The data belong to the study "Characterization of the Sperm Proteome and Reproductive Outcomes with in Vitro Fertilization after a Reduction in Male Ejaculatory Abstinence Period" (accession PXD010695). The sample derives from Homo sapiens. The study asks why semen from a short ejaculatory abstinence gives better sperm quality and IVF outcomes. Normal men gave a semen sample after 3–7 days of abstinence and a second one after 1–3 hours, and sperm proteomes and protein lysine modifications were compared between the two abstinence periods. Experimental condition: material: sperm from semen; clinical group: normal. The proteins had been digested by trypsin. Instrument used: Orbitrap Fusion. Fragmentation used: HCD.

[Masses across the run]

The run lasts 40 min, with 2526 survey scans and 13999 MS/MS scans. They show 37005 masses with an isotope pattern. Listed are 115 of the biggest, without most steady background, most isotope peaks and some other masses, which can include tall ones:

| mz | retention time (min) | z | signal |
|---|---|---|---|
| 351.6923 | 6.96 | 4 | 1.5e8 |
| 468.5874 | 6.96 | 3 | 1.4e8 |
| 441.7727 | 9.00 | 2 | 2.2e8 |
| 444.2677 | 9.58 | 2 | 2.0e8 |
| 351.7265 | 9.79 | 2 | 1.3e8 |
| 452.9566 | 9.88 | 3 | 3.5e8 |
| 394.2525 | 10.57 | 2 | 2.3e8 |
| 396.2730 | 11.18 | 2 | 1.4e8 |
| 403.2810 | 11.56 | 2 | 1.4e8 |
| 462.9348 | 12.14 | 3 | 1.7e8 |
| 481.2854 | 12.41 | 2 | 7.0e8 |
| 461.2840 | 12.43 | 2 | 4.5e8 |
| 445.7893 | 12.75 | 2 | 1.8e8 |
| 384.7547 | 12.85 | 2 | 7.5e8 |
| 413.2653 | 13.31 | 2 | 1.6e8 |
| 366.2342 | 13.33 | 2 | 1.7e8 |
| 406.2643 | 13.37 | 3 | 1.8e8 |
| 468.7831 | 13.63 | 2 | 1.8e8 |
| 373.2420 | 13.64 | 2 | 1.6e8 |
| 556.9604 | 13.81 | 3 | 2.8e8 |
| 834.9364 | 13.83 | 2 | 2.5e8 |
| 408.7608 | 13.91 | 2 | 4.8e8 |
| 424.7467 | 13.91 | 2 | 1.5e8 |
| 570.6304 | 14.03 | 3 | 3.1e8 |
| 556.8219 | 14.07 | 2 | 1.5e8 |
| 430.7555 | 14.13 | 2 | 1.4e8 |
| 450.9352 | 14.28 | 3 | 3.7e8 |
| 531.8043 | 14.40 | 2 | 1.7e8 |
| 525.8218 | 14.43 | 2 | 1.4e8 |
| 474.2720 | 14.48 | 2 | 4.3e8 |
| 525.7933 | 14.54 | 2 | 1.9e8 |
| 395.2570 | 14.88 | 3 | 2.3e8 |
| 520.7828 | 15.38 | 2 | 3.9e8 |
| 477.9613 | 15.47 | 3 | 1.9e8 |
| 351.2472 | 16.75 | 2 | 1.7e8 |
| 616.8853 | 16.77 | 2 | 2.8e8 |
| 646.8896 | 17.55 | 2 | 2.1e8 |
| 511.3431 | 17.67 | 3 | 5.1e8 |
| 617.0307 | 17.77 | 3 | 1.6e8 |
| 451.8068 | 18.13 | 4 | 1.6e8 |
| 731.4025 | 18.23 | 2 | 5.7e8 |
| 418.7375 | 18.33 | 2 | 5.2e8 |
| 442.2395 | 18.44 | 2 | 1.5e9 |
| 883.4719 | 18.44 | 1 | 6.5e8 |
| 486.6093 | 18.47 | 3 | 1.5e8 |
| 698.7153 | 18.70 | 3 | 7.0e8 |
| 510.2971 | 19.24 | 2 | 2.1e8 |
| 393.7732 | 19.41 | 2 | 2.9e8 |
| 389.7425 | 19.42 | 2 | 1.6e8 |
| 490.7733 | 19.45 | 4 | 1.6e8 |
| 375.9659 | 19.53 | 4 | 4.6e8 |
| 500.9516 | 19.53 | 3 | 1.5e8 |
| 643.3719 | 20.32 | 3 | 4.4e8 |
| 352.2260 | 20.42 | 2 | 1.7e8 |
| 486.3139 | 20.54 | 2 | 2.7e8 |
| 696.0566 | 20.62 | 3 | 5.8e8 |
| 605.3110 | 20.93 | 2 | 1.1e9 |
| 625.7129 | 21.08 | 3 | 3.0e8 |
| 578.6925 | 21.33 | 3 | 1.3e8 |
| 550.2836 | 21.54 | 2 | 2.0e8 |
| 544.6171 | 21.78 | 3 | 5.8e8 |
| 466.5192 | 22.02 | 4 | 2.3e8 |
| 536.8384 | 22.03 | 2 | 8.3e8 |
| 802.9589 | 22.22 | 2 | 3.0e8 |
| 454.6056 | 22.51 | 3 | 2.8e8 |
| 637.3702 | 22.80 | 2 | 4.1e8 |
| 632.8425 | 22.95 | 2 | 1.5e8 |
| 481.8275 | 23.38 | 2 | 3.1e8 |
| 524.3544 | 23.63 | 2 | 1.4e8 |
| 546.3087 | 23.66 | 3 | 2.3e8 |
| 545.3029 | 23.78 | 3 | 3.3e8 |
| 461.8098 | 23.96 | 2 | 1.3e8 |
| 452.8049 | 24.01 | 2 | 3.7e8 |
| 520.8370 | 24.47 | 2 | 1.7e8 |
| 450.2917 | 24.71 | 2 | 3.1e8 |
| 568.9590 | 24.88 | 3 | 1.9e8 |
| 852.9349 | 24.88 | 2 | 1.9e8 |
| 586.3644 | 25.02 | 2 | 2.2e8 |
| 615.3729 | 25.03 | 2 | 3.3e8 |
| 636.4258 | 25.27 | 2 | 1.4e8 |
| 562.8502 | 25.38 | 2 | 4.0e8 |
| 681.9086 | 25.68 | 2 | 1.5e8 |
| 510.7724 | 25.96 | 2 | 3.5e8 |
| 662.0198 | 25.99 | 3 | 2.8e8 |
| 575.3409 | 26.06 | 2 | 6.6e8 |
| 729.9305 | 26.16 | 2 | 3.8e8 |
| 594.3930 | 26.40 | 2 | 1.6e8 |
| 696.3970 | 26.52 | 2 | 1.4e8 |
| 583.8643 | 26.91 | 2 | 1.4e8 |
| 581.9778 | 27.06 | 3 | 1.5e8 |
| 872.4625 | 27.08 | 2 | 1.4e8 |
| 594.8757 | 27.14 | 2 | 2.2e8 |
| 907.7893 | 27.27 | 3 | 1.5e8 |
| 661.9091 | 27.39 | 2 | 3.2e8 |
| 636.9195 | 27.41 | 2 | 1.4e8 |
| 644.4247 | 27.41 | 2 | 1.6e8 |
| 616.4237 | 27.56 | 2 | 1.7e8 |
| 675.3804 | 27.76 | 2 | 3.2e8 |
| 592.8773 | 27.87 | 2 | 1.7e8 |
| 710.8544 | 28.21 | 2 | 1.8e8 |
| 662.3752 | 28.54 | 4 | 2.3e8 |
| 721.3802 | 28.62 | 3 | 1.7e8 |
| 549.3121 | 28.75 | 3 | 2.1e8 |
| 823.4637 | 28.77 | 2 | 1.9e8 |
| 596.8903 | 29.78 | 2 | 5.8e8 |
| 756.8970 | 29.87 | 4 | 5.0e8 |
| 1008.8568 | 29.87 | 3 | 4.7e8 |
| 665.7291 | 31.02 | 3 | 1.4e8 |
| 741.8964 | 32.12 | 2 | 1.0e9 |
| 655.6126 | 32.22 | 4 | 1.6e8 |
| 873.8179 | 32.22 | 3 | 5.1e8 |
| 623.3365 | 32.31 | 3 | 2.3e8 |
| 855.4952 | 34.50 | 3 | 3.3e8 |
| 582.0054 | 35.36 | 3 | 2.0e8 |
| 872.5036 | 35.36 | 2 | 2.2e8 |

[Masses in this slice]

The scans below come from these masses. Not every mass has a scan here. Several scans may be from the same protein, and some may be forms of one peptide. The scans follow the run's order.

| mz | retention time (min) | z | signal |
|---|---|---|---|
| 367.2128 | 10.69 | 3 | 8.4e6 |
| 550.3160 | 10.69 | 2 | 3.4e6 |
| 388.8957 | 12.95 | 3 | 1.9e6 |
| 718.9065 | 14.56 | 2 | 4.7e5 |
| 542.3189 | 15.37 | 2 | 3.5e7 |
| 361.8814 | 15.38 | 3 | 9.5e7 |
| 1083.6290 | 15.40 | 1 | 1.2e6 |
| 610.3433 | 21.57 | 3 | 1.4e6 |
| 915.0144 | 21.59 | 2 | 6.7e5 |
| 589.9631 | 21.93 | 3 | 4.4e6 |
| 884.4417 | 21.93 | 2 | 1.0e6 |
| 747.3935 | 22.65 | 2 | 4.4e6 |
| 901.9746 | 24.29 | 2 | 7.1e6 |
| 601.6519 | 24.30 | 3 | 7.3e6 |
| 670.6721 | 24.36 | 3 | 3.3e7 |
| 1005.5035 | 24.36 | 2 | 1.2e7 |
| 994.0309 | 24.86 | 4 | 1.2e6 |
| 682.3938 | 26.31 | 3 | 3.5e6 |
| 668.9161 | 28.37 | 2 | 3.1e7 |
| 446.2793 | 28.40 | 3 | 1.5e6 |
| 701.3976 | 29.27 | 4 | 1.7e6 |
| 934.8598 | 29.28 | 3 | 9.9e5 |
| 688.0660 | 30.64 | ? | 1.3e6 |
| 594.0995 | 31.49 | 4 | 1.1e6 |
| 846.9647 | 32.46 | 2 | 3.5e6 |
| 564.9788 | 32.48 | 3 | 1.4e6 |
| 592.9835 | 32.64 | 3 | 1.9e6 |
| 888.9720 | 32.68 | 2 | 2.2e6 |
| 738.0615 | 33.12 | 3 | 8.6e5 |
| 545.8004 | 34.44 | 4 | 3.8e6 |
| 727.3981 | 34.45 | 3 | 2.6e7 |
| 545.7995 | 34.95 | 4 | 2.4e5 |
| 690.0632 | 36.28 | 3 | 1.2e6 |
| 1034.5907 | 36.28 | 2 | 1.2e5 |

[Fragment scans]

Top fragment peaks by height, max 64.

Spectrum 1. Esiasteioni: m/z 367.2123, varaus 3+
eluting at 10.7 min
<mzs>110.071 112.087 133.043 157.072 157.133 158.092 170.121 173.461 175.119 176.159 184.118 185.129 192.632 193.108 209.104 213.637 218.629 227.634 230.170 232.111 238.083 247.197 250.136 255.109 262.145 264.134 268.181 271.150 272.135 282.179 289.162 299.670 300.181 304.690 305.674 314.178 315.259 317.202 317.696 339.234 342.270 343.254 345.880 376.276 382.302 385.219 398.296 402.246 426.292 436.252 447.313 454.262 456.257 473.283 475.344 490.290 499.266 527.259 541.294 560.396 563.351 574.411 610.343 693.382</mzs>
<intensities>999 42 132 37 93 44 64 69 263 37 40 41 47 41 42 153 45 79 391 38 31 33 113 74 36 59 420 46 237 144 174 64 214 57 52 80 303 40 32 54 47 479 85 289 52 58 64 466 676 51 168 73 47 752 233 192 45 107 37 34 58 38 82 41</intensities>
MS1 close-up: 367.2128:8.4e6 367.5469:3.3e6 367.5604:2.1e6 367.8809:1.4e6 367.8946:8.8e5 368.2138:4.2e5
Candidate sequences:
- [TMT6plex]-IM[Oxidation]HAINR (confidence 99%)
Source protein: Dipeptidyl peptidase 4 (DPP4, P27487)
Assignments:
175.119	y1
289.162	y2
402.246	y3
473.283	y4
610.343	y5
305.674	y5++
343.254	b1
490.290	b2
314.178	b3++
158.092	y1-NH3
271.150	y2-H2O
272.135	y2-NH3
385.219	y3-NH3
456.257	y4-NH3
693.382	y6-CH4SO
426.292	b2-CH4SO
563.351	b3-CH4SO
315.259	a1
345.880	parent-CH4SO+++
157.133	int AI-CO
185.129	int AI
209.104	int HA
110.071	imm H
112.087	imm R-NH3
230.170	cleaved tag

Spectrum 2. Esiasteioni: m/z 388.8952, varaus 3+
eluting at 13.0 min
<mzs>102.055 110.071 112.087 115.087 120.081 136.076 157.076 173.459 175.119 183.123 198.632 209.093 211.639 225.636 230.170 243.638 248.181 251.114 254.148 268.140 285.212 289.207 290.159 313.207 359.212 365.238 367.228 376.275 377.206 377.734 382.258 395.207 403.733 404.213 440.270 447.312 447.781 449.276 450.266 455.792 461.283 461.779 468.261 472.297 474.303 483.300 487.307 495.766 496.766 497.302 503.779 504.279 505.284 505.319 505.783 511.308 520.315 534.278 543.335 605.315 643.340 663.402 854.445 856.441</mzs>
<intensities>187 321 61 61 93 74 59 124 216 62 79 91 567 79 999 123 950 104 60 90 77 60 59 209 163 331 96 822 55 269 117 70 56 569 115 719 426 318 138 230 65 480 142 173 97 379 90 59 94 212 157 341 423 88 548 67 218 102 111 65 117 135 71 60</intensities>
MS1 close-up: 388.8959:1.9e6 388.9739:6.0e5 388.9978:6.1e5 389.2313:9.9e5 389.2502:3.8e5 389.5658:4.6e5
Candidate sequences:
- [TMT6plex]-ELAAGYRR (confidence 90%)
Source protein: Carboxypeptidase D (CPD, O75976)
Assignments:
175.119	y1
403.733	y7++
359.212	b1
472.297	b2
543.335	b3
313.207	y2-H2O
534.278	y4-NH3
605.315	y5-NH3
102.055	imm E
112.087	imm R-NH3
136.076	imm Y
230.170	cleaved tag

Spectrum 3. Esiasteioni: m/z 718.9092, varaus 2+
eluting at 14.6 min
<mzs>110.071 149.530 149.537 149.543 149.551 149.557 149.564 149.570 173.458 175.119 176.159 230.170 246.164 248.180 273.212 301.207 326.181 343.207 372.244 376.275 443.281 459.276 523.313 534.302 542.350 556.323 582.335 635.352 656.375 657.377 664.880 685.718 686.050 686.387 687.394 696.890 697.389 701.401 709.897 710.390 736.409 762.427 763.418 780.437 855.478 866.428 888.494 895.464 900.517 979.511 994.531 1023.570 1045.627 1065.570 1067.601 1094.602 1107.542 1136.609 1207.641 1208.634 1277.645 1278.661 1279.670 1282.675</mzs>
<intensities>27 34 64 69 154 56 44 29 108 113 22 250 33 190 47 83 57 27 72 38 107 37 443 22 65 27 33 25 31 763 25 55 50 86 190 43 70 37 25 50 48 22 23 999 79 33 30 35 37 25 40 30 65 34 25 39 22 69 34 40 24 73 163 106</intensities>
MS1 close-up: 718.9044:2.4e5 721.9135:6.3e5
Candidate sequences:
- [TMT6plex]-AAAVDPTPAAPAR (confidence 99%)
Source protein: Alpha-tubulin N-acetyltransferase 1 (ATAT1, Q5SQI0)
Assignments:
175.119	y1
343.207	y3
582.335	y6
780.437	y8
895.464	y9
994.531	y10
1065.570	y11
1136.609	y12
301.207	b1
372.244	b2
443.281	b3
542.350	b4
657.377	b5
855.478	b7
1023.570	b9
1094.602	b10
326.181	y3-NH3
762.427	y8-H2O
273.212	a1
709.897	parent-H2O++
710.390	parent-NH3++
230.170	cleaved tag

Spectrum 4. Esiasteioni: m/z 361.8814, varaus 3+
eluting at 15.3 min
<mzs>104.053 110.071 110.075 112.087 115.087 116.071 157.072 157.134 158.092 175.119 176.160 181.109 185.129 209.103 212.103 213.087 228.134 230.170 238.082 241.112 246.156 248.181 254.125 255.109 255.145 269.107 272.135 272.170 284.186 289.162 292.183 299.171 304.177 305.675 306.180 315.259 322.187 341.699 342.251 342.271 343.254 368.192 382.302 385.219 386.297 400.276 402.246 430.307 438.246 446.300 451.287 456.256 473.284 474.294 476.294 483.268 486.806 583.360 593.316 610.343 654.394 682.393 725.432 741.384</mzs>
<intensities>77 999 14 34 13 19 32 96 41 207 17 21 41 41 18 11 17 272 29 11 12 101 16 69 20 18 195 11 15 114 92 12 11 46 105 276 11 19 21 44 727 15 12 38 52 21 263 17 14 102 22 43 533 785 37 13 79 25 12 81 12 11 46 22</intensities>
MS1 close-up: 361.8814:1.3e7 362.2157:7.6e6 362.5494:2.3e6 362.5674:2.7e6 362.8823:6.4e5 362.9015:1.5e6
Relative to scan 1, this peptide measures about 15.99 Da lighter. Shared peaks include that scan's b1, y1, y2, y3, y4, y5 and y5++. Shifted by that mass, divided by the ion's charge: scan 1's b2 to 474.294, b3++ to 306.180.
Candidate sequences:
- [TMT6plex]-IMHAINR (confidence 99%)
Source protein: Dipeptidyl peptidase 4 (DPP4, P27487)
Assignments:
175.119	y1
289.162	y2
402.246	y3
473.284	y4
610.343	y5
305.675	y5++
741.384	y6
343.254	b1
474.294	b2
306.180	b3++
682.393	b4
341.699	b4++
158.092	y1-NH3
272.135	y2-NH3
385.219	y3-NH3
456.256	y4-NH3
593.316	y5-NH3
315.259	a1
446.300	a2
583.360	a3
654.394	a4
157.134	int AI-CO
181.109	int HA-CO
185.129	int AI
209.103	int HA
228.134	int IN
241.112	int MH-CO
269.107	int MH
299.171	int AIN
322.187	int HAI
104.053	imm M
110.071	imm H
112.087	imm R-NH3
230.170	cleaved tag

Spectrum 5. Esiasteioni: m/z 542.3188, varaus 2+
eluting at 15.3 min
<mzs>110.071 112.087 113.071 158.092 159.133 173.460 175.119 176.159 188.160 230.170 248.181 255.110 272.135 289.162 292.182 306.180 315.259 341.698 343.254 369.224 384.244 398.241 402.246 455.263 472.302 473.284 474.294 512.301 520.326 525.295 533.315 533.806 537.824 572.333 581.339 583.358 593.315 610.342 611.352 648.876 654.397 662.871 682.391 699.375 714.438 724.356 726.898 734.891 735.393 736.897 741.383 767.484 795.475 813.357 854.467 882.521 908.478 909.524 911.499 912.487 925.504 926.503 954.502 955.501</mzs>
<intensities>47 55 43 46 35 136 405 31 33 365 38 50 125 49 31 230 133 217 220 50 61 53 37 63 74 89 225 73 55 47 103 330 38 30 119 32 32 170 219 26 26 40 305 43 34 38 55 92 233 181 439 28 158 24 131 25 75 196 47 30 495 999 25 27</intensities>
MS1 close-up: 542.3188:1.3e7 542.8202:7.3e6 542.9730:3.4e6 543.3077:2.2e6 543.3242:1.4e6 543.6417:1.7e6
The same neutral mass as scan 4, in a different charge state and at about the same time. Shared peaks include scan 4's b4, b4++, y1, y2, y3, y4, y5 and y6.
Candidate sequences:
- [TMT6plex]-IMHAINR (confidence 99%)
Source protein: Dipeptidyl peptidase 4 (DPP4, P27487)
Assignments:
175.119	y1
289.162	y2
402.246	y3
473.284	y4
610.342	y5
741.383	y6
343.254	b1
474.294	b2
611.352	b3
682.391	b4
341.698	b4++
795.475	b5
398.241	b5++
909.524	b6
455.263	b6++
158.092	y1-NH3
272.135	y2-NH3
593.315	y5-NH3
724.356	y6-NH3
315.259	a1
583.358	a3
654.397	a4
767.484	a5
533.315	parent-H2O++
533.806	parent-NH3++
110.071	imm H
112.087	imm R-NH3
230.170	cleaved tag

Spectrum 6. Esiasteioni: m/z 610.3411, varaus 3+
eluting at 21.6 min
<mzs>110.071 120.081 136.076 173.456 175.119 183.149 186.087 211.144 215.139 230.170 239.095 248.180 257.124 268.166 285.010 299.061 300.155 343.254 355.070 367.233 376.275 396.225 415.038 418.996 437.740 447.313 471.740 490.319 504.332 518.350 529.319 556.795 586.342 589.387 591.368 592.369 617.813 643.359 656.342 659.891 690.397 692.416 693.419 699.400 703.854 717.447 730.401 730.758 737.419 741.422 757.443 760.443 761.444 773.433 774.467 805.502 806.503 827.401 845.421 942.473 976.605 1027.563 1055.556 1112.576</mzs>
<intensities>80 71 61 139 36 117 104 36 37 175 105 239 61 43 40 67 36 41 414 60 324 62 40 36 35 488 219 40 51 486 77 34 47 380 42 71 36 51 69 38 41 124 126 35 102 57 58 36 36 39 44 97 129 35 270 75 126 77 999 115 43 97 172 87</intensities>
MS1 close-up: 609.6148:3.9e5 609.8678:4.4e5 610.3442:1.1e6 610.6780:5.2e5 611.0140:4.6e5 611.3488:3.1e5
Candidate sequences:
- [TMT6plex]-LGEGGSDPIGQAAAK[TMT6plex] (confidence 90%)
Source protein: Glutamate-rich protein 3 (ERICH3, Q5RHP9)
Assignments:
376.275	y1
447.313	y2
518.350	y3
589.387	y4
717.447	y5
774.467	y6
343.254	b1
529.319	b3
586.342	b4
643.359	b5
845.421	b7
942.473	b8
1055.556	b9
1112.576	b10
757.443	y6-NH3
1027.563	a9
183.149	int PI-CO
186.087	int GQ
211.144	int PI
257.124	int GQA
268.166	int PIG
396.225	int PIGQ
230.170	cleaved tag

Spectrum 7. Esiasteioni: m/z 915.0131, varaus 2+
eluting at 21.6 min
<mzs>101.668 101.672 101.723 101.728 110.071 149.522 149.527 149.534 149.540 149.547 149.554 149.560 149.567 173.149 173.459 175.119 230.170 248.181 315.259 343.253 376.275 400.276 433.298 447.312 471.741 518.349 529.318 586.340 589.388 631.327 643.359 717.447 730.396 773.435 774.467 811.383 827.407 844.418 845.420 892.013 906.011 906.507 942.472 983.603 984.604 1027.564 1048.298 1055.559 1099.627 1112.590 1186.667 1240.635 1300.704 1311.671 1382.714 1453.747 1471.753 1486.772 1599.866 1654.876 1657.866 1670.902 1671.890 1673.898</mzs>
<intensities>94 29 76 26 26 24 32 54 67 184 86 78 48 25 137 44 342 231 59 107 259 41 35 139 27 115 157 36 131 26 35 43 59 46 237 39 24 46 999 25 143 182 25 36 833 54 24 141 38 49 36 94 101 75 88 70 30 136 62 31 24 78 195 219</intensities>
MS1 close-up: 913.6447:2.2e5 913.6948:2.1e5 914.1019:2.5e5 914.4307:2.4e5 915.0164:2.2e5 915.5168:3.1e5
The same neutral mass as scan 6, in a different charge state and at about the same time. Shared peaks include scan 6's b8, b9, y1, y2, y3, y4, y5 and y6.
Candidate sequences:
- [TMT6plex]-LGEGGSDPIGQAAAK[TMT6plex] (confidence 99%)
Source protein: Glutamate-rich protein 3 (ERICH3, Q5RHP9)
Assignments:
376.275	y1
447.312	y2
518.349	y3
589.388	y4
717.447	y5
774.467	y6
984.604	y8
1099.627	y9
1186.667	y10
1300.704	y12
1486.772	y14
343.253	b1
400.276	b2
529.318	b3
586.340	b4
643.359	b5
730.396	b6
845.420	b7
942.472	b8
1055.559	b9
1240.635	b11
1311.671	b12
1382.714	b13
1453.747	b14
827.407	b7-H2O
315.259	a1
1027.564	a9
906.011	parent-H2O++
906.507	parent-NH3++
230.170	cleaved tag

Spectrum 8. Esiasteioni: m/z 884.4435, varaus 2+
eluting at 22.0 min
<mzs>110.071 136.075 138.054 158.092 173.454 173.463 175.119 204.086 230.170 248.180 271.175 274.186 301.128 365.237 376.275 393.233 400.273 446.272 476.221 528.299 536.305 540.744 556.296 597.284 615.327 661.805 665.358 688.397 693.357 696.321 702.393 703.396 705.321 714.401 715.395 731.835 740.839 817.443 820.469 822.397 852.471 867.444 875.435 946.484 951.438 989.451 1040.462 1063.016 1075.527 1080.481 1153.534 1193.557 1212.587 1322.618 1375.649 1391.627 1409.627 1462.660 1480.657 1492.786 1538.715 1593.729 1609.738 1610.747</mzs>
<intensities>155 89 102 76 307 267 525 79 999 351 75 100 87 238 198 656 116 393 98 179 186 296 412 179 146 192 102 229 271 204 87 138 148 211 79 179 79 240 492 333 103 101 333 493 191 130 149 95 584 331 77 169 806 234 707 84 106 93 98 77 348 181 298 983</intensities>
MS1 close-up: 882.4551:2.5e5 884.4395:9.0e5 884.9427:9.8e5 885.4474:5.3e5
Candidate sequences:
- [TMT6plex]-YYHEEELESALR (confidence 99%)
Source protein: Carboxypeptidase D (CPD, O75976)
Assignments:
175.119	y1
446.272	y4
688.397	y6
817.443	y7
946.484	y8
1075.527	y9
1212.587	y10
1375.649	y11
393.233	b1
556.296	b2
693.357	b3
822.397	b4
951.438	b5
1080.481	b6
540.744	b6++
1193.557	b7
597.284	b7++
1322.618	b8
661.805	b8++
1409.627	b9
705.321	b9++
1480.657	b10
740.839	b10++
158.092	y1-NH3
271.175	y2-NH3
1391.627	b9-H2O
696.321	b9-H2O++
1462.660	b10-H2O
731.835	b10-H2O++
365.237	a1
528.299	a2
665.358	a3
875.435	parent-H2O++
301.128	int YH
110.071	imm H
136.075	imm Y
230.170	cleaved tag

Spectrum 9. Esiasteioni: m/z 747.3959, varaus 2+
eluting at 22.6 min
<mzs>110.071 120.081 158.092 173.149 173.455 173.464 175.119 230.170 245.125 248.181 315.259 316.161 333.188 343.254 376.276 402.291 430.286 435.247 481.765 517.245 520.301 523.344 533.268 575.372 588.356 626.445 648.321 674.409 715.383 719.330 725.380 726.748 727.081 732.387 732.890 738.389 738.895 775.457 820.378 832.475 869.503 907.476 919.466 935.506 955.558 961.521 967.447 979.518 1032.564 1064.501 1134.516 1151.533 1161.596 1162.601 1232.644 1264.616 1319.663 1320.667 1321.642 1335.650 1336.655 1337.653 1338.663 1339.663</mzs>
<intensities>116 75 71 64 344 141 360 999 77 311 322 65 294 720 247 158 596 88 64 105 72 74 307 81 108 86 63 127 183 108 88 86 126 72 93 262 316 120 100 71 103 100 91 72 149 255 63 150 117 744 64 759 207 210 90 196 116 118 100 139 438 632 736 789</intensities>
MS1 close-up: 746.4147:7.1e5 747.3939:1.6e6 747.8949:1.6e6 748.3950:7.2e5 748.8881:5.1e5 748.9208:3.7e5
Candidate sequences:
- [TMT6plex]-LSPFTGEAEASR (confidence 99%)
Source protein: Glutamate-rich protein 3 (ERICH3, Q5RHP9)
Assignments:
175.119	y1
333.188	y3
533.268	y5
719.330	y7
820.378	y8
967.447	y9
1064.501	y10
1151.533	y11
343.254	b1
430.286	b2
674.409	b4
775.457	b5
832.475	b6
961.521	b7
1032.564	b8
1161.596	b9
1232.644	b10
1319.663	b11
158.092	y1-NH3
245.125	y2-NH3
316.161	y3-NH3
1134.516	y11-NH3
315.259	a1
402.291	a2
738.389	parent-H2O++
120.081	imm F
230.170	cleaved tag
738.895	parent-H2O++ isotope
1162.601	b9 isotope
1320.667	b11 isotope

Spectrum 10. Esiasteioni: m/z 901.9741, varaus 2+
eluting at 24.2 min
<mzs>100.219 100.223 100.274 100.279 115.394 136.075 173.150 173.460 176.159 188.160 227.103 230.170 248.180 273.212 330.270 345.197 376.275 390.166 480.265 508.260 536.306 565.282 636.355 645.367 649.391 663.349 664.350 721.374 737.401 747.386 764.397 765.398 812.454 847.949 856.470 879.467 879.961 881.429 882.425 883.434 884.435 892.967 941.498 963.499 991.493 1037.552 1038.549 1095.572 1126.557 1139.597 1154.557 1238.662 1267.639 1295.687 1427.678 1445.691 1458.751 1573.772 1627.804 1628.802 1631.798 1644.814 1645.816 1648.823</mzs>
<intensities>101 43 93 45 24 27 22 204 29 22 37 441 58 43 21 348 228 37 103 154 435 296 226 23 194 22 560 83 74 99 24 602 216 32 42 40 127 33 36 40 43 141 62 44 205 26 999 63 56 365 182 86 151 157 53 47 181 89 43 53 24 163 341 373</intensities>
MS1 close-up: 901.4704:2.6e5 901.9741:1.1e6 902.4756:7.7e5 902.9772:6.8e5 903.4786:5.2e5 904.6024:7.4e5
Candidate sequences:
- [TMT6plex]-DYGVTPEYIC[Carbamidomethyl]K[TMT6plex] (confidence 99%)
Source protein: Enkurin (ENKUR, Q8TC29)
Assignments:
376.275	y1
536.306	y2
649.391	y3
812.454	y4
941.498	y5
1038.549	y6
1139.597	y7
1238.662	y8
1295.687	y9
1458.751	y10
345.197	b1
508.260	b2
565.282	b3
664.350	b4
765.398	b5
991.493	b7
1154.557	b8
1267.639	b9
1427.678	b10
747.386	b5-H2O
480.265	a2
636.355	a4
737.401	a5
963.499	a7
1126.557	a8
892.967	parent-H2O++
227.103	int PE
390.166	int PEY
136.075	imm Y
230.170	cleaved tag

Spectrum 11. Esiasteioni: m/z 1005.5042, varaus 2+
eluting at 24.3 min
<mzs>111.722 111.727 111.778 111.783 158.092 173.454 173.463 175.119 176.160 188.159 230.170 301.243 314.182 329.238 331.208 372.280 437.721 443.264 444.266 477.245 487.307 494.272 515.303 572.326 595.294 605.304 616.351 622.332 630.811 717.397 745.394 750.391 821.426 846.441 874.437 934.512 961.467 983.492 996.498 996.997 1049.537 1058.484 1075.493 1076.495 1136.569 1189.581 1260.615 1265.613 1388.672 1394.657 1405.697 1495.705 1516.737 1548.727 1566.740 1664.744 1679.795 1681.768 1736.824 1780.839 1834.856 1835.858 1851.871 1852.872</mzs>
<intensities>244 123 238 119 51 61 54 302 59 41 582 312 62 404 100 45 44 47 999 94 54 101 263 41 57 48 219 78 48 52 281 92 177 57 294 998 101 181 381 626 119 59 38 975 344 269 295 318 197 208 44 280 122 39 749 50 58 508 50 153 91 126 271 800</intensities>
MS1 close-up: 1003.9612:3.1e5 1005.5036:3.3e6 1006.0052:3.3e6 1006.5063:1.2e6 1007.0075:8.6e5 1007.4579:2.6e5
Candidate sequences:
- [TMT6plex]-VDATEESDLAQQYGVR (confidence 99%)
Source protein: Protein disulfide-isomerase (P4HB, P07237)
Assignments:
175.119	y1
331.208	y3
494.272	y4
622.332	y5
750.391	y6
821.426	y7
934.512	y8
1049.537	y9
1136.569	y10
1265.613	y11
1394.657	y12
1495.705	y13
1566.740	y14
1681.768	y15
329.238	b1
444.266	b2
515.303	b3
616.351	b4
745.394	b5
874.437	b6
961.467	b7
1076.495	b8
1189.581	b9
1260.615	b10
1388.672	b11
1516.737	b12
1679.795	b13
1736.824	b14
158.092	y1-NH3
314.182	y3-NH3
477.245	y4-NH3
605.304	y5-NH3
1548.727	y14-H2O
1664.744	y15-NH3
1058.484	b8-H2O
301.243	a1
487.307	a3
717.397	a5
846.441	a6
996.498	parent-H2O++
996.997	parent-NH3++
230.170	cleaved tag

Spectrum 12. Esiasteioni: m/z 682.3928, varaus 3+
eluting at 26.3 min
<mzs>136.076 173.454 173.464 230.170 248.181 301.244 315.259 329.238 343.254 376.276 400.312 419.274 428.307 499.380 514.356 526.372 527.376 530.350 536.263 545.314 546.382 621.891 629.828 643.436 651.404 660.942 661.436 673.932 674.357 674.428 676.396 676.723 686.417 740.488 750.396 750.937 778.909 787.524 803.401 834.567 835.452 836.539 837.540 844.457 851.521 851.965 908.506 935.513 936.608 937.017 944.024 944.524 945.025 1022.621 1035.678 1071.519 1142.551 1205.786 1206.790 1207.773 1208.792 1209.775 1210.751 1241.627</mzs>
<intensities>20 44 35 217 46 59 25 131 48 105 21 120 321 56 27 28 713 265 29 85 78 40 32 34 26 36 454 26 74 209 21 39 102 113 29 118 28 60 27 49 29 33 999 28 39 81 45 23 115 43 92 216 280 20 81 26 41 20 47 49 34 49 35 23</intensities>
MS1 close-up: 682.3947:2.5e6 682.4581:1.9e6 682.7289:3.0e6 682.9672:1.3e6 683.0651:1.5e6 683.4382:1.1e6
Candidate sequences:
- [TMT6plex]-LSDEEREAVLQGLK[TMT6plex] (confidence 99%)
Source protein: Enkurin (ENKUR, Q8TC29)
Assignments:
376.276	y1
546.382	y3
787.524	y5
621.891	y9++
686.417	y10++
750.937	y11++
851.965	y13++
343.254	b1
545.314	b3
674.357	b4
803.401	b5
629.828	b9++
750.396	b11++
778.909	b12++
835.452	b13++
1071.519	b7-NH3
536.263	b7-NH3++
1142.551	b8-NH3
1241.627	b9-NH3
315.259	a1
676.396	parent-H2O+++
676.723	parent-NH3+++
230.170	cleaved tag
Likely co-fragmented peptide: [TMT6plex]-VVVPPLPGK[TMT6plex]/2 at m/z 682.46, with b2 428.307, b3 527.376, y3 530.350, y4 643.436, y5 740.488, b6 834.567, y6 837.540, y7 936.608, y8 1035.678

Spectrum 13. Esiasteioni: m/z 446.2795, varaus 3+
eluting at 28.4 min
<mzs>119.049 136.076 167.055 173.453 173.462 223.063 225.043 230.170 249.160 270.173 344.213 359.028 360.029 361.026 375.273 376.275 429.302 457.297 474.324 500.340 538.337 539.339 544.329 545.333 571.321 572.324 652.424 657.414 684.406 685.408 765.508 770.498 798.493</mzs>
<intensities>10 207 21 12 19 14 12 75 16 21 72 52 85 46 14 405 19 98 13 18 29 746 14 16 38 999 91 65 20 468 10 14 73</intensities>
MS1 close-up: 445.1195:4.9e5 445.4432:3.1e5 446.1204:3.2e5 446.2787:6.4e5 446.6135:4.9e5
Candidate sequences:
- [TMT6plex]-NLDLLYK[TMT6plex] (confidence 99%)
Source protein: Cytoplasmic dynein 1 light intermediate chain 2 (DYNC1LI2, O43237)
Assignments:
376.275	y1
539.339	y2
270.173	y2++
652.424	y3
765.508	y4
344.213	b1
457.297	b2
572.324	b3
685.408	b4
798.493	b5
429.302	a2
544.329	a3
657.414	a4
770.498	a5
136.076	imm Y
230.170	cleaved tag

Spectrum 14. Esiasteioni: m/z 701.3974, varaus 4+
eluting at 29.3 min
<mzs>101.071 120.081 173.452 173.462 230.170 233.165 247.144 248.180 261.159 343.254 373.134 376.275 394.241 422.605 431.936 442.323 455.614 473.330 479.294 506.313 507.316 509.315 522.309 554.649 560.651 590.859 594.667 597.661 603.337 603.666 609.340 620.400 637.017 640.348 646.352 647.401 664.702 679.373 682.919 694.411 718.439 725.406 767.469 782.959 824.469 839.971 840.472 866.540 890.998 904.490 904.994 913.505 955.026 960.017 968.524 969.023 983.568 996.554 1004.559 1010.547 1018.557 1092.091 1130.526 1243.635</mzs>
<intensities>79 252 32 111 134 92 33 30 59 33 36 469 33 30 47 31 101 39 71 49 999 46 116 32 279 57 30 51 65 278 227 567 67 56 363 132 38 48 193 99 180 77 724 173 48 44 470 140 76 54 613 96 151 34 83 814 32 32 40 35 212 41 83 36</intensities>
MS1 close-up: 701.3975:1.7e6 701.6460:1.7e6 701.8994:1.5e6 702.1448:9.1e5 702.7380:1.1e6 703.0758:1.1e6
Candidate sequences:
- [TMT6plex]-LVHDK[TMT6plex]ELAAEDEQVFLMK[TMT6plex] (confidence 99%)
Source protein: Cytoplasmic dynein 1 light intermediate chain 2 (DYNC1LI2, O43237)
Assignments:
376.275	y1
507.316	y2
620.400	y3
767.469	y4
866.540	y5
343.254	b1
442.323	b2
694.411	b4
590.859	b6++
394.241	b6+++
647.401	b7++
431.936	b7+++
682.919	b8++
455.614	b8+++
718.439	b9++
479.294	b9+++
782.959	b10++
522.309	b10+++
840.472	b11++
560.651	b11+++
904.994	b12++
603.666	b12+++
969.023	b13++
646.352	b13+++
1018.557	b14++
679.373	b14+++
1092.091	b15++
960.017	b13-H2O++
233.165	int FL-CO
247.144	int VF
261.159	int FL
373.134	int DEQ
101.071	imm Q
120.081	imm F
230.170	cleaved tag

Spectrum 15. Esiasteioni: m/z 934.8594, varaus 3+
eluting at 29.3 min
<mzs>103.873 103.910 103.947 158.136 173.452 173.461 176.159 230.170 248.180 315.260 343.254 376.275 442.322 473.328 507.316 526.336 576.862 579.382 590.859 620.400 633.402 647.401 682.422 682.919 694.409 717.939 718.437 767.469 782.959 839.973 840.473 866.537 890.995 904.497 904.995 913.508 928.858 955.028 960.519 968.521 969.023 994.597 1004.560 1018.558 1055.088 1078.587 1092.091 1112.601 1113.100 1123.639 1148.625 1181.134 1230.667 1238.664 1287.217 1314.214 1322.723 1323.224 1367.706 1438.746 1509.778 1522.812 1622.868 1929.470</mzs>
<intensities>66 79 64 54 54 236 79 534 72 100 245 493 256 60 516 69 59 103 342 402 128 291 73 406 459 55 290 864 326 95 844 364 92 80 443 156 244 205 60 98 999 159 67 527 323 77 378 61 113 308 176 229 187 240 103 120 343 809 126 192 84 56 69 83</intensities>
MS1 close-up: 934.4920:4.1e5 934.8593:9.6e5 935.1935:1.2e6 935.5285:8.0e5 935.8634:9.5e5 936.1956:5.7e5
Same neutral mass as scan 14, at another charge and at about the same time. Shared peaks include that scan's b13++, b14++, b15++, y1, y2, y3, y4 and y5.
Candidate sequences:
- [TMT6plex]-LVHDK[TMT6plex]ELAAEDEQVFLMK[TMT6plex] (confidence 99%)
Source protein: Cytoplasmic dynein 1 light intermediate chain 2 (DYNC1LI2, O43237)
Assignments:
376.275	y1
507.316	y2
620.400	y3
767.469	y4
866.537	y5
994.597	y6
1123.639	y7
1238.664	y8
1367.706	y9
1438.746	y10
1509.778	y11
1622.868	y12
1055.088	y14++
1112.601	y15++
1181.134	y16++
1230.667	y17++
343.254	b1
442.322	b2
579.382	b3
694.409	b4
526.336	b5++
590.859	b6++
647.401	b7++
682.919	b8++
718.437	b9++
782.959	b10++
840.473	b11++
904.995	b12++
969.023	b13++
1018.558	b14++
1092.091	b15++
1148.625	b16++
960.519	b13-NH3++
315.260	a1
928.858	parent-H2O+++
230.170	cleaved tag
1113.100	y15++ isotope

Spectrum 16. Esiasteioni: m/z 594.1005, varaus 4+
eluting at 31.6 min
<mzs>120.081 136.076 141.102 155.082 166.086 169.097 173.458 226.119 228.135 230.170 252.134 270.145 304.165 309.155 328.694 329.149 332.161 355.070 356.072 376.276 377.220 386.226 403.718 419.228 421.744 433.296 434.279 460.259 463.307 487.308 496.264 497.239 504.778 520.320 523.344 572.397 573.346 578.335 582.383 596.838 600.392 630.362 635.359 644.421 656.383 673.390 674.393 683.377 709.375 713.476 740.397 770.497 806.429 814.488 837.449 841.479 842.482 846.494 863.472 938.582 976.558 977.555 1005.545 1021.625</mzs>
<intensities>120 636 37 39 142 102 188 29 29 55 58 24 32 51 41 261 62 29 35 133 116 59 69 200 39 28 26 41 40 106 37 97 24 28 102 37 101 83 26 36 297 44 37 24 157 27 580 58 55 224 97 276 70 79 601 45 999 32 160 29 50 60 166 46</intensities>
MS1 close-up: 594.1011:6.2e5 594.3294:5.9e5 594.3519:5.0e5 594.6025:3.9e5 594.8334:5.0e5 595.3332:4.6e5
Candidate sequences: no confident match
Part of the spectrum fits: [TMT6plex]-YELIDIPMDSK[TMT6plex]/3 at m/z 594.67, with y1 376.276, y2 463.307, y3 578.335, b3 635.359, y4 709.375, y5 806.429, b5 863.472, b6 976.558

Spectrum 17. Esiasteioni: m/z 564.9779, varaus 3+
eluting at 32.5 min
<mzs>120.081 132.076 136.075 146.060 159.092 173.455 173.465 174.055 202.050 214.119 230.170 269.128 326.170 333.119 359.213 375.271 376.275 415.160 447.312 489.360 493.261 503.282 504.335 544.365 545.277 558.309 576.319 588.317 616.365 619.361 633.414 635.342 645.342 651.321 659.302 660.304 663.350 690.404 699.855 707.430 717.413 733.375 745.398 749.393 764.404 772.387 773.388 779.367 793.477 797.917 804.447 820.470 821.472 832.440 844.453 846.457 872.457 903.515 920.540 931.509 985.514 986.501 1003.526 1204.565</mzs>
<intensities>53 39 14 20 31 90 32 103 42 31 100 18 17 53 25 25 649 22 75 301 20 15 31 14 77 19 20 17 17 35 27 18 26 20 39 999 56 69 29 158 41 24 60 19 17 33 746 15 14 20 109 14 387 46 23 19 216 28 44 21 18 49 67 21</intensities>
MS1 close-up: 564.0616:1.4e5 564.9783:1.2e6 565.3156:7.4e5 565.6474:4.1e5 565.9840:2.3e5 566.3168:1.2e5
Candidate sequences:
- [TMT6plex]-EADDIVNW[Dioxidation]LK[TMT6plex] (confidence 90%)
Source protein: Protein disulfide-isomerase (P4HB, P07237)
Assignments:
376.275	y1
489.360	y2
707.430	y3
821.472	y4
920.540	y5
359.213	b1
545.277	b3
660.304	b4
773.388	b5
872.457	b6
986.501	b7
1204.565	b8
690.404	y3-NH3
804.447	y4-NH3
903.515	y5-NH3
745.398	a5
214.119	int VN
333.119	int NW[Dioxidation]
159.092	imm W
230.170	cleaved tag

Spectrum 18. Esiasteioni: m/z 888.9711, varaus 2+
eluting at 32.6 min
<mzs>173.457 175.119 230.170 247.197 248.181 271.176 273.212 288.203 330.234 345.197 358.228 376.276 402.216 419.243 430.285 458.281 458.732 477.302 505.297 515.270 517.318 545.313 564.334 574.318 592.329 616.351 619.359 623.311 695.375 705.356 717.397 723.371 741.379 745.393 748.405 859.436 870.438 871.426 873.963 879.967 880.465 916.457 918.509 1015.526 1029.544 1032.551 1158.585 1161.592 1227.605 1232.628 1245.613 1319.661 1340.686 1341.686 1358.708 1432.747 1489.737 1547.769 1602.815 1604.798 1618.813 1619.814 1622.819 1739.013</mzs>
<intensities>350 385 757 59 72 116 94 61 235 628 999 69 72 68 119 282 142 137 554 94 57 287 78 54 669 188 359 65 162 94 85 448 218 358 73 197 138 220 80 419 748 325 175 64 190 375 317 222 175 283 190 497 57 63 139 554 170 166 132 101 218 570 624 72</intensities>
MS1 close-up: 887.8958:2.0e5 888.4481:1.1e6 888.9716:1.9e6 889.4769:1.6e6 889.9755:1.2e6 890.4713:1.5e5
Candidate sequences:
- [TMT6plex]-DLSAENGLESLMLR (confidence 99%)
Source protein: Carboxypeptidase D (CPD, O75976)
Assignments:
175.119	y1
288.203	y2
419.243	y3
619.359	y5
748.405	y6
918.509	y8
1032.551	y9
1161.592	y10
1232.628	y11
1319.661	y12
1432.747	y13
345.197	b1
458.281	b2
545.313	b3
616.351	b4
745.393	b5
859.436	b6
916.457	b7
1029.544	b8
1158.585	b9
1245.613	b10
1358.708	b11
1489.737	b12
1602.815	b13
271.176	y2-NH3
402.216	y3-NH3
1015.526	y9-NH3
1227.605	b10-H2O
1340.686	b11-H2O
430.285	a2
517.318	a3
717.397	a5
879.967	parent-H2O++
880.465	parent-NH3++
230.170	cleaved tag
1341.686	b11-H2O isotope

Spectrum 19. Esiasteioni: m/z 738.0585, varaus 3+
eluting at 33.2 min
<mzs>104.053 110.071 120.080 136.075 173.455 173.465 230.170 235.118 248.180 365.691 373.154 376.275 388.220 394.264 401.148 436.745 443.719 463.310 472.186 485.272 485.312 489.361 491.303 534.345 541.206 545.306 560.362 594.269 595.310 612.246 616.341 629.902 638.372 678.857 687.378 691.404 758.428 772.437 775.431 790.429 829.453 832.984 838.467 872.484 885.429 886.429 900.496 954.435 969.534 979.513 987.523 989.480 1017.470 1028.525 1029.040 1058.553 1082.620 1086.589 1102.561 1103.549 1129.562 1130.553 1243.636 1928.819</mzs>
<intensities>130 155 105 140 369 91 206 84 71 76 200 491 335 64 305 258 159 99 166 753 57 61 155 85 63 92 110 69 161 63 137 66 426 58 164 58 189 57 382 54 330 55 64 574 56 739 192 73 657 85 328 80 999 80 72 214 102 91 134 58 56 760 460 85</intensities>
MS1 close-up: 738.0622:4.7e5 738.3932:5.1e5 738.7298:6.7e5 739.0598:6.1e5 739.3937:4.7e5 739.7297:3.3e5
Candidate sequences:
- [TMT6plex]-FW[Dioxidation]YQMILPPHFDK[TMT6plex] (confidence 90%)
Source protein: Dipeptidyl peptidase 4 (DPP4, P27487)
Assignments:
376.275	y1
491.303	y2
638.372	y3
775.431	y4
388.220	y4++
872.484	y5
436.745	y5++
969.534	y6
485.272	y6++
1082.620	y7
595.310	b2
886.429	b4
1017.470	b5
1130.553	b6
1243.636	b7
989.480	a5
1102.561	a6
235.118	int PH
594.269	int PPHFD
104.053	imm M
110.071	imm H
120.080	imm F
136.075	imm Y
230.170	cleaved tag

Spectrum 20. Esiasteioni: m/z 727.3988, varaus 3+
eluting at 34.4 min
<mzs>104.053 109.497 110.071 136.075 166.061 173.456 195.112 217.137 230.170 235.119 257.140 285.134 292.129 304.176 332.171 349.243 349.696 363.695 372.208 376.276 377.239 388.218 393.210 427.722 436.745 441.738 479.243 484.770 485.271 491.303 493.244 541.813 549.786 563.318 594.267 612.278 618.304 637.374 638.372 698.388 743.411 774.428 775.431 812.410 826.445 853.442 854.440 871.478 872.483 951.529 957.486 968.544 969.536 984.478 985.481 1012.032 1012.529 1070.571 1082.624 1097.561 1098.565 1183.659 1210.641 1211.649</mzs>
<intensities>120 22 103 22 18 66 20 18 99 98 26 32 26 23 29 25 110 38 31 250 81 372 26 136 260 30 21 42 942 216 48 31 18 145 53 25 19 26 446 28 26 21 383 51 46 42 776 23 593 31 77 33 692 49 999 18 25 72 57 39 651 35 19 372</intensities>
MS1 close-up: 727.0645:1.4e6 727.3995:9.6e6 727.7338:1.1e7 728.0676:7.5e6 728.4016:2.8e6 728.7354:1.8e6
Relative to scan 19, this peptide measures about 31.98 Da lighter. Recurring here: scan 19's y3, y4, y4++, y5, y5++, y6, y6++ and y7. Moved by the same mass: scan 19's b2 to 563.318, b4 to 854.440, b5 to 985.481, b6 to 1098.565, b7 to 1211.649.
Candidate sequences:
- [TMT6plex]-FWYQMILPPHFDK[TMT6plex] (confidence 99%)
Source protein: Dipeptidyl peptidase 4 (DPP4, P27487)
Assignments:
376.276	y1
491.303	y2
638.372	y3
775.431	y4
388.218	y4++
872.483	y5
436.745	y5++
969.536	y6
485.271	y6++
1082.624	y7
541.813	y7++
377.239	b1
563.318	b2
854.440	b4
985.481	b5
1098.565	b6
1211.649	b7
951.529	y6-H2O
349.243	a1
698.388	a3
826.445	a4
957.486	a5
1070.571	a6
1183.659	a7
195.112	int PP
235.119	int PH
257.140	int HF-CO
285.134	int HF
292.129	int YQ
332.171	int PPH
479.243	int PPHF
594.267	int PPHFD
104.053	imm M
110.071	imm H
136.075	imm Y
230.170	cleaved tag

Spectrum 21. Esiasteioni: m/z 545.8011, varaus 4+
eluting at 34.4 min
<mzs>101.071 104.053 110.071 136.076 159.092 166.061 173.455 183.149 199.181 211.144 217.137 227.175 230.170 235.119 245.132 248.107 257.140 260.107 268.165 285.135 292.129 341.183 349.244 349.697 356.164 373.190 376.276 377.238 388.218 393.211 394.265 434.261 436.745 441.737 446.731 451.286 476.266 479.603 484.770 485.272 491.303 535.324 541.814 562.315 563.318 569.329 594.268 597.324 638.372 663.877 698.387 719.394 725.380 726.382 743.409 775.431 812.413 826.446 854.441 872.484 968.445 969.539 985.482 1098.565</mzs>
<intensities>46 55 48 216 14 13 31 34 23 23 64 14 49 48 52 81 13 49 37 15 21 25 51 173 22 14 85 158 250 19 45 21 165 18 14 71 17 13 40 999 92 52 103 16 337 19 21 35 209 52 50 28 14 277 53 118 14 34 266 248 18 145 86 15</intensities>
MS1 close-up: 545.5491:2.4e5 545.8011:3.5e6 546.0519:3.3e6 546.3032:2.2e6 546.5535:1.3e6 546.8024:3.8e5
Same neutral mass as scan 20, in a different charge state and at about the same time. Shared peaks include scan 20's y3, y4, y4++, y5, y5++, y6, y6++ and y7++.
Candidate sequences:
- [TMT6plex]-FWYQMILPPHFDK[TMT6plex] (confidence 99%)
Source protein: Dipeptidyl peptidase 4 (DPP4, P27487)
Assignments:
376.276	y1
491.303	y2
638.372	y3
775.431	y4
388.218	y4++
872.484	y5
436.745	y5++
969.539	y6
485.272	y6++
541.814	y7++
663.877	y9++
377.238	b1
563.318	b2
726.382	b3
854.441	b4
985.482	b5
1098.565	b6
476.266	y6-H2O++
719.394	y10-NH3++
349.244	a1
535.324	a2
698.387	a3
826.446	a4
183.149	int LP-CO
199.181	int IL-CO
211.144	int LP
217.137	int MI-CO
227.175	int IL
235.119	int PH
245.132	int MI
257.140	int HF-CO
260.107	int QM
285.135	int HF
292.129	int YQ
373.190	int QMI
594.268	int PPHFD
101.071	imm Q
104.053	imm M
110.071	imm H
136.076	imm Y
159.092	imm W
230.170	cleaved tag

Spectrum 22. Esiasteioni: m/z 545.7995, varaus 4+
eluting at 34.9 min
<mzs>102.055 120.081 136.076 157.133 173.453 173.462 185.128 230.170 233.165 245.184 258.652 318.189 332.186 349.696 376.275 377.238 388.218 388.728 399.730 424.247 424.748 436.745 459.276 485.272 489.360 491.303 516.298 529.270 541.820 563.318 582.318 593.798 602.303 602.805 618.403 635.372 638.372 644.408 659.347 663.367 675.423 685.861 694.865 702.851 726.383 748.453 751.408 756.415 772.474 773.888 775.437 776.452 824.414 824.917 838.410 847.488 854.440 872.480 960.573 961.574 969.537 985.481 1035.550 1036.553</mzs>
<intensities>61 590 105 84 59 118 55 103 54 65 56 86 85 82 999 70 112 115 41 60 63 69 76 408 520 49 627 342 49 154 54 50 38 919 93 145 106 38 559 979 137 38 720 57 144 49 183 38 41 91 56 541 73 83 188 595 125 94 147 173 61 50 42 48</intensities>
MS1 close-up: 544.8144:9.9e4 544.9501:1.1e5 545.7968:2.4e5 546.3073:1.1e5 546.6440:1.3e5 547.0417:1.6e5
Same neutral mass as scan 20, in a different charge state. Recurring here: scan 20's y2, y3, y4, y4++, y5, y5++, y6 and y6++.
Candidate sequences:
- [TMT6plex]-FWYQMILPPHFDK[TMT6plex] (confidence 99%)
Source protein: Dipeptidyl peptidase 4 (DPP4, P27487)
Assignments:
376.275	y1
491.303	y2
638.372	y3
775.437	y4
388.218	y4++
872.480	y5
436.745	y5++
969.537	y6
485.272	y6++
377.238	b1
563.318	b2
726.383	b3
854.440	b4
985.481	b5
120.081	imm F
136.076	imm Y
230.170	cleaved tag

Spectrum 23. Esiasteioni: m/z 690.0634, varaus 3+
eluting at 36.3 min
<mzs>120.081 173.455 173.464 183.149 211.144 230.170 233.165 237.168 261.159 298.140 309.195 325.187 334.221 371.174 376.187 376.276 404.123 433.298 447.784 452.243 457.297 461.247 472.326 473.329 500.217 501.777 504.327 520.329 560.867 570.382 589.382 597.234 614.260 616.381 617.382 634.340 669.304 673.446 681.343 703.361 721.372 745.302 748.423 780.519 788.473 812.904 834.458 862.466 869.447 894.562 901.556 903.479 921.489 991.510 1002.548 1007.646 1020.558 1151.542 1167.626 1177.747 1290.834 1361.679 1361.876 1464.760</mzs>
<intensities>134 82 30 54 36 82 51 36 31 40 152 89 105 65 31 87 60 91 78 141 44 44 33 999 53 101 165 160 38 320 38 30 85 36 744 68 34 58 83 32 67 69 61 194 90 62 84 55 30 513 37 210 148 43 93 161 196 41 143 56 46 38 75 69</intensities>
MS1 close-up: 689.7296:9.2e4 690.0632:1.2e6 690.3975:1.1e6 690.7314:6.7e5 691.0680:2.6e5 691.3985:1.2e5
Candidate sequences:
- [TMT6plex]-EFQSLSVFIDSIPK[TMT6plex] (confidence 99%)
Source protein: Enkurin (ENKUR, Q8TC29)
Assignments:
376.276	y1
473.329	y2
237.168	y2++
673.446	y4
788.473	y5
901.556	y6
634.340	b3
721.372	b4
834.458	b5
921.489	b6
1020.558	b7
1167.626	b8
703.361	b4-H2O
903.479	b6-H2O
1002.548	b7-H2O
1464.760	b11-H2O
376.187	int FID
120.081	imm F
230.170	cleaved tag

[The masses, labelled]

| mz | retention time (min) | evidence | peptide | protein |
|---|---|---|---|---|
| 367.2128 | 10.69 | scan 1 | [TMT6plex]-IM[Oxidation]HAINR | DPP4 |
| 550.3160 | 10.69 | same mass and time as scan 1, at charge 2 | [TMT6plex]-IM[Oxidation]HAINR | DPP4 |
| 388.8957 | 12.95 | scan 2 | [TMT6plex]-ELAAGYRR | CPD |
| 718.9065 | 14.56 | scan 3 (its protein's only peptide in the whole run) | [TMT6plex]-AAAVDPTPAAPAR | ATAT1 (rests on one peptide) |
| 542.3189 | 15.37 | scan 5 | [TMT6plex]-IMHAINR | DPP4 |
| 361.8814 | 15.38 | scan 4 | [TMT6plex]-IMHAINR | DPP4 |
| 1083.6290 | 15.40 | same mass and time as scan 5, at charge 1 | [TMT6plex]-IMHAINR | DPP4 |
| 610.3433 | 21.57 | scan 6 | [TMT6plex]-LGEGGSDPIGQAAAK[TMT6plex] | ERICH3 |
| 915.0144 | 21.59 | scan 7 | [TMT6plex]-LGEGGSDPIGQAAAK[TMT6plex] | ERICH3 |
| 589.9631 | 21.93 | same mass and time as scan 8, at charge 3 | [TMT6plex]-YYHEEELESALR | CPD |
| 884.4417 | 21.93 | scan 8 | [TMT6plex]-YYHEEELESALR | CPD |
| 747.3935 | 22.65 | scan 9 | [TMT6plex]-LSPFTGEAEASR | ERICH3 |
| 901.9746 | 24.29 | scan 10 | [TMT6plex]-DYGVTPEYIC[Carbamidomethyl]K[TMT6plex] | ENKUR |
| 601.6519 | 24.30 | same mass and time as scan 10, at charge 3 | [TMT6plex]-DYGVTPEYIC[Carbamidomethyl]K[TMT6plex] | ENKUR |
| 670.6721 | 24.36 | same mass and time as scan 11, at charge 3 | [TMT6plex]-VDATEESDLAQQYGVR | P4HB |
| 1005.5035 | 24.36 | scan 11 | [TMT6plex]-VDATEESDLAQQYGVR | P4HB |
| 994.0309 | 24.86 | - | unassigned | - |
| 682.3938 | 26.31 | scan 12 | [TMT6plex]-LSDEEREAVLQGLK[TMT6plex] | ENKUR |
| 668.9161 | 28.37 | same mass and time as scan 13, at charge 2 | [TMT6plex]-NLDLLYK[TMT6plex] | DYNC1LI2 |
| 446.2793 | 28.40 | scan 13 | [TMT6plex]-NLDLLYK[TMT6plex] | DYNC1LI2 |
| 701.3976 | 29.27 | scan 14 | [TMT6plex]-LVHDK[TMT6plex]ELAAEDEQVFLMK[TMT6plex] | DYNC1LI2 |
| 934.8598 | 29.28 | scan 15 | [TMT6plex]-LVHDK[TMT6plex]ELAAEDEQVFLMK[TMT6plex] | DYNC1LI2 |
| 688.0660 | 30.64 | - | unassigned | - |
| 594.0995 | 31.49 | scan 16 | unassigned | - |
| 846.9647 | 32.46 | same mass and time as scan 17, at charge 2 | [TMT6plex]-EADDIVNW[Dioxidation]LK[TMT6plex] | P4HB |
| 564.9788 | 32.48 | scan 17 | [TMT6plex]-EADDIVNW[Dioxidation]LK[TMT6plex] | P4HB |
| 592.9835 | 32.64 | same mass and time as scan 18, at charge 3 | [TMT6plex]-DLSAENGLESLMLR | CPD |
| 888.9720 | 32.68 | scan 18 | [TMT6plex]-DLSAENGLESLMLR | CPD |
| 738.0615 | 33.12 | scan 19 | [TMT6plex]-FW[Dioxidation]YQMILPPHFDK[TMT6plex] | DPP4 |
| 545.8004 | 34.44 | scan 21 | [TMT6plex]-FWYQMILPPHFDK[TMT6plex] | DPP4 |
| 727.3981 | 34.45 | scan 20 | [TMT6plex]-FWYQMILPPHFDK[TMT6plex] | DPP4 |
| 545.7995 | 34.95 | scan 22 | [TMT6plex]-FWYQMILPPHFDK[TMT6plex] | DPP4 |
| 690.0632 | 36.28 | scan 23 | [TMT6plex]-EFQSLSVFIDSIPK[TMT6plex] | ENKUR |
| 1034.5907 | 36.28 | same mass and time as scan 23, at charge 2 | [TMT6plex]-EFQSLSVFIDSIPK[TMT6plex] | ENKUR |

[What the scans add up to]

- Scans 1, 4, 5, 19, 20, 21 and 22: 2 peptides of Dipeptidyl peptidase 4 (DPP4, P27487). These scans cover residues 524-536 and 590-596 of its 766 residues.
- Scans 2, 8 and 18: 3 peptides of Carboxypeptidase D (CPD, O75976). These scans cover residues 58-69, 155-162 and 908-921 of its 1380 residues.
- Scans 6, 7 and 9: 2 peptides of Glutamate-rich protein 3 (ERICH3, Q5RHP9). These scans cover residues 851-865 and 994-1005 of its 1530 residues.
- Scans 10, 12 and 23: 3 peptides of Enkurin (ENKUR, Q8TC29). These scans cover residues 150-160, 188-201 and 210-223 of its 256 residues.
- Scans 11 and 17: 2 peptides of Protein disulfide-isomerase (P4HB, P07237). These scans cover residues 82-97 and 121-130 of its 508 residues.
- Scans 13, 14 and 15: 2 peptides of Cytoplasmic dynein 1 light intermediate chain 2 (DYNC1LI2, O43237). These scans cover residues 279-285 and 348-365 of its 492 residues.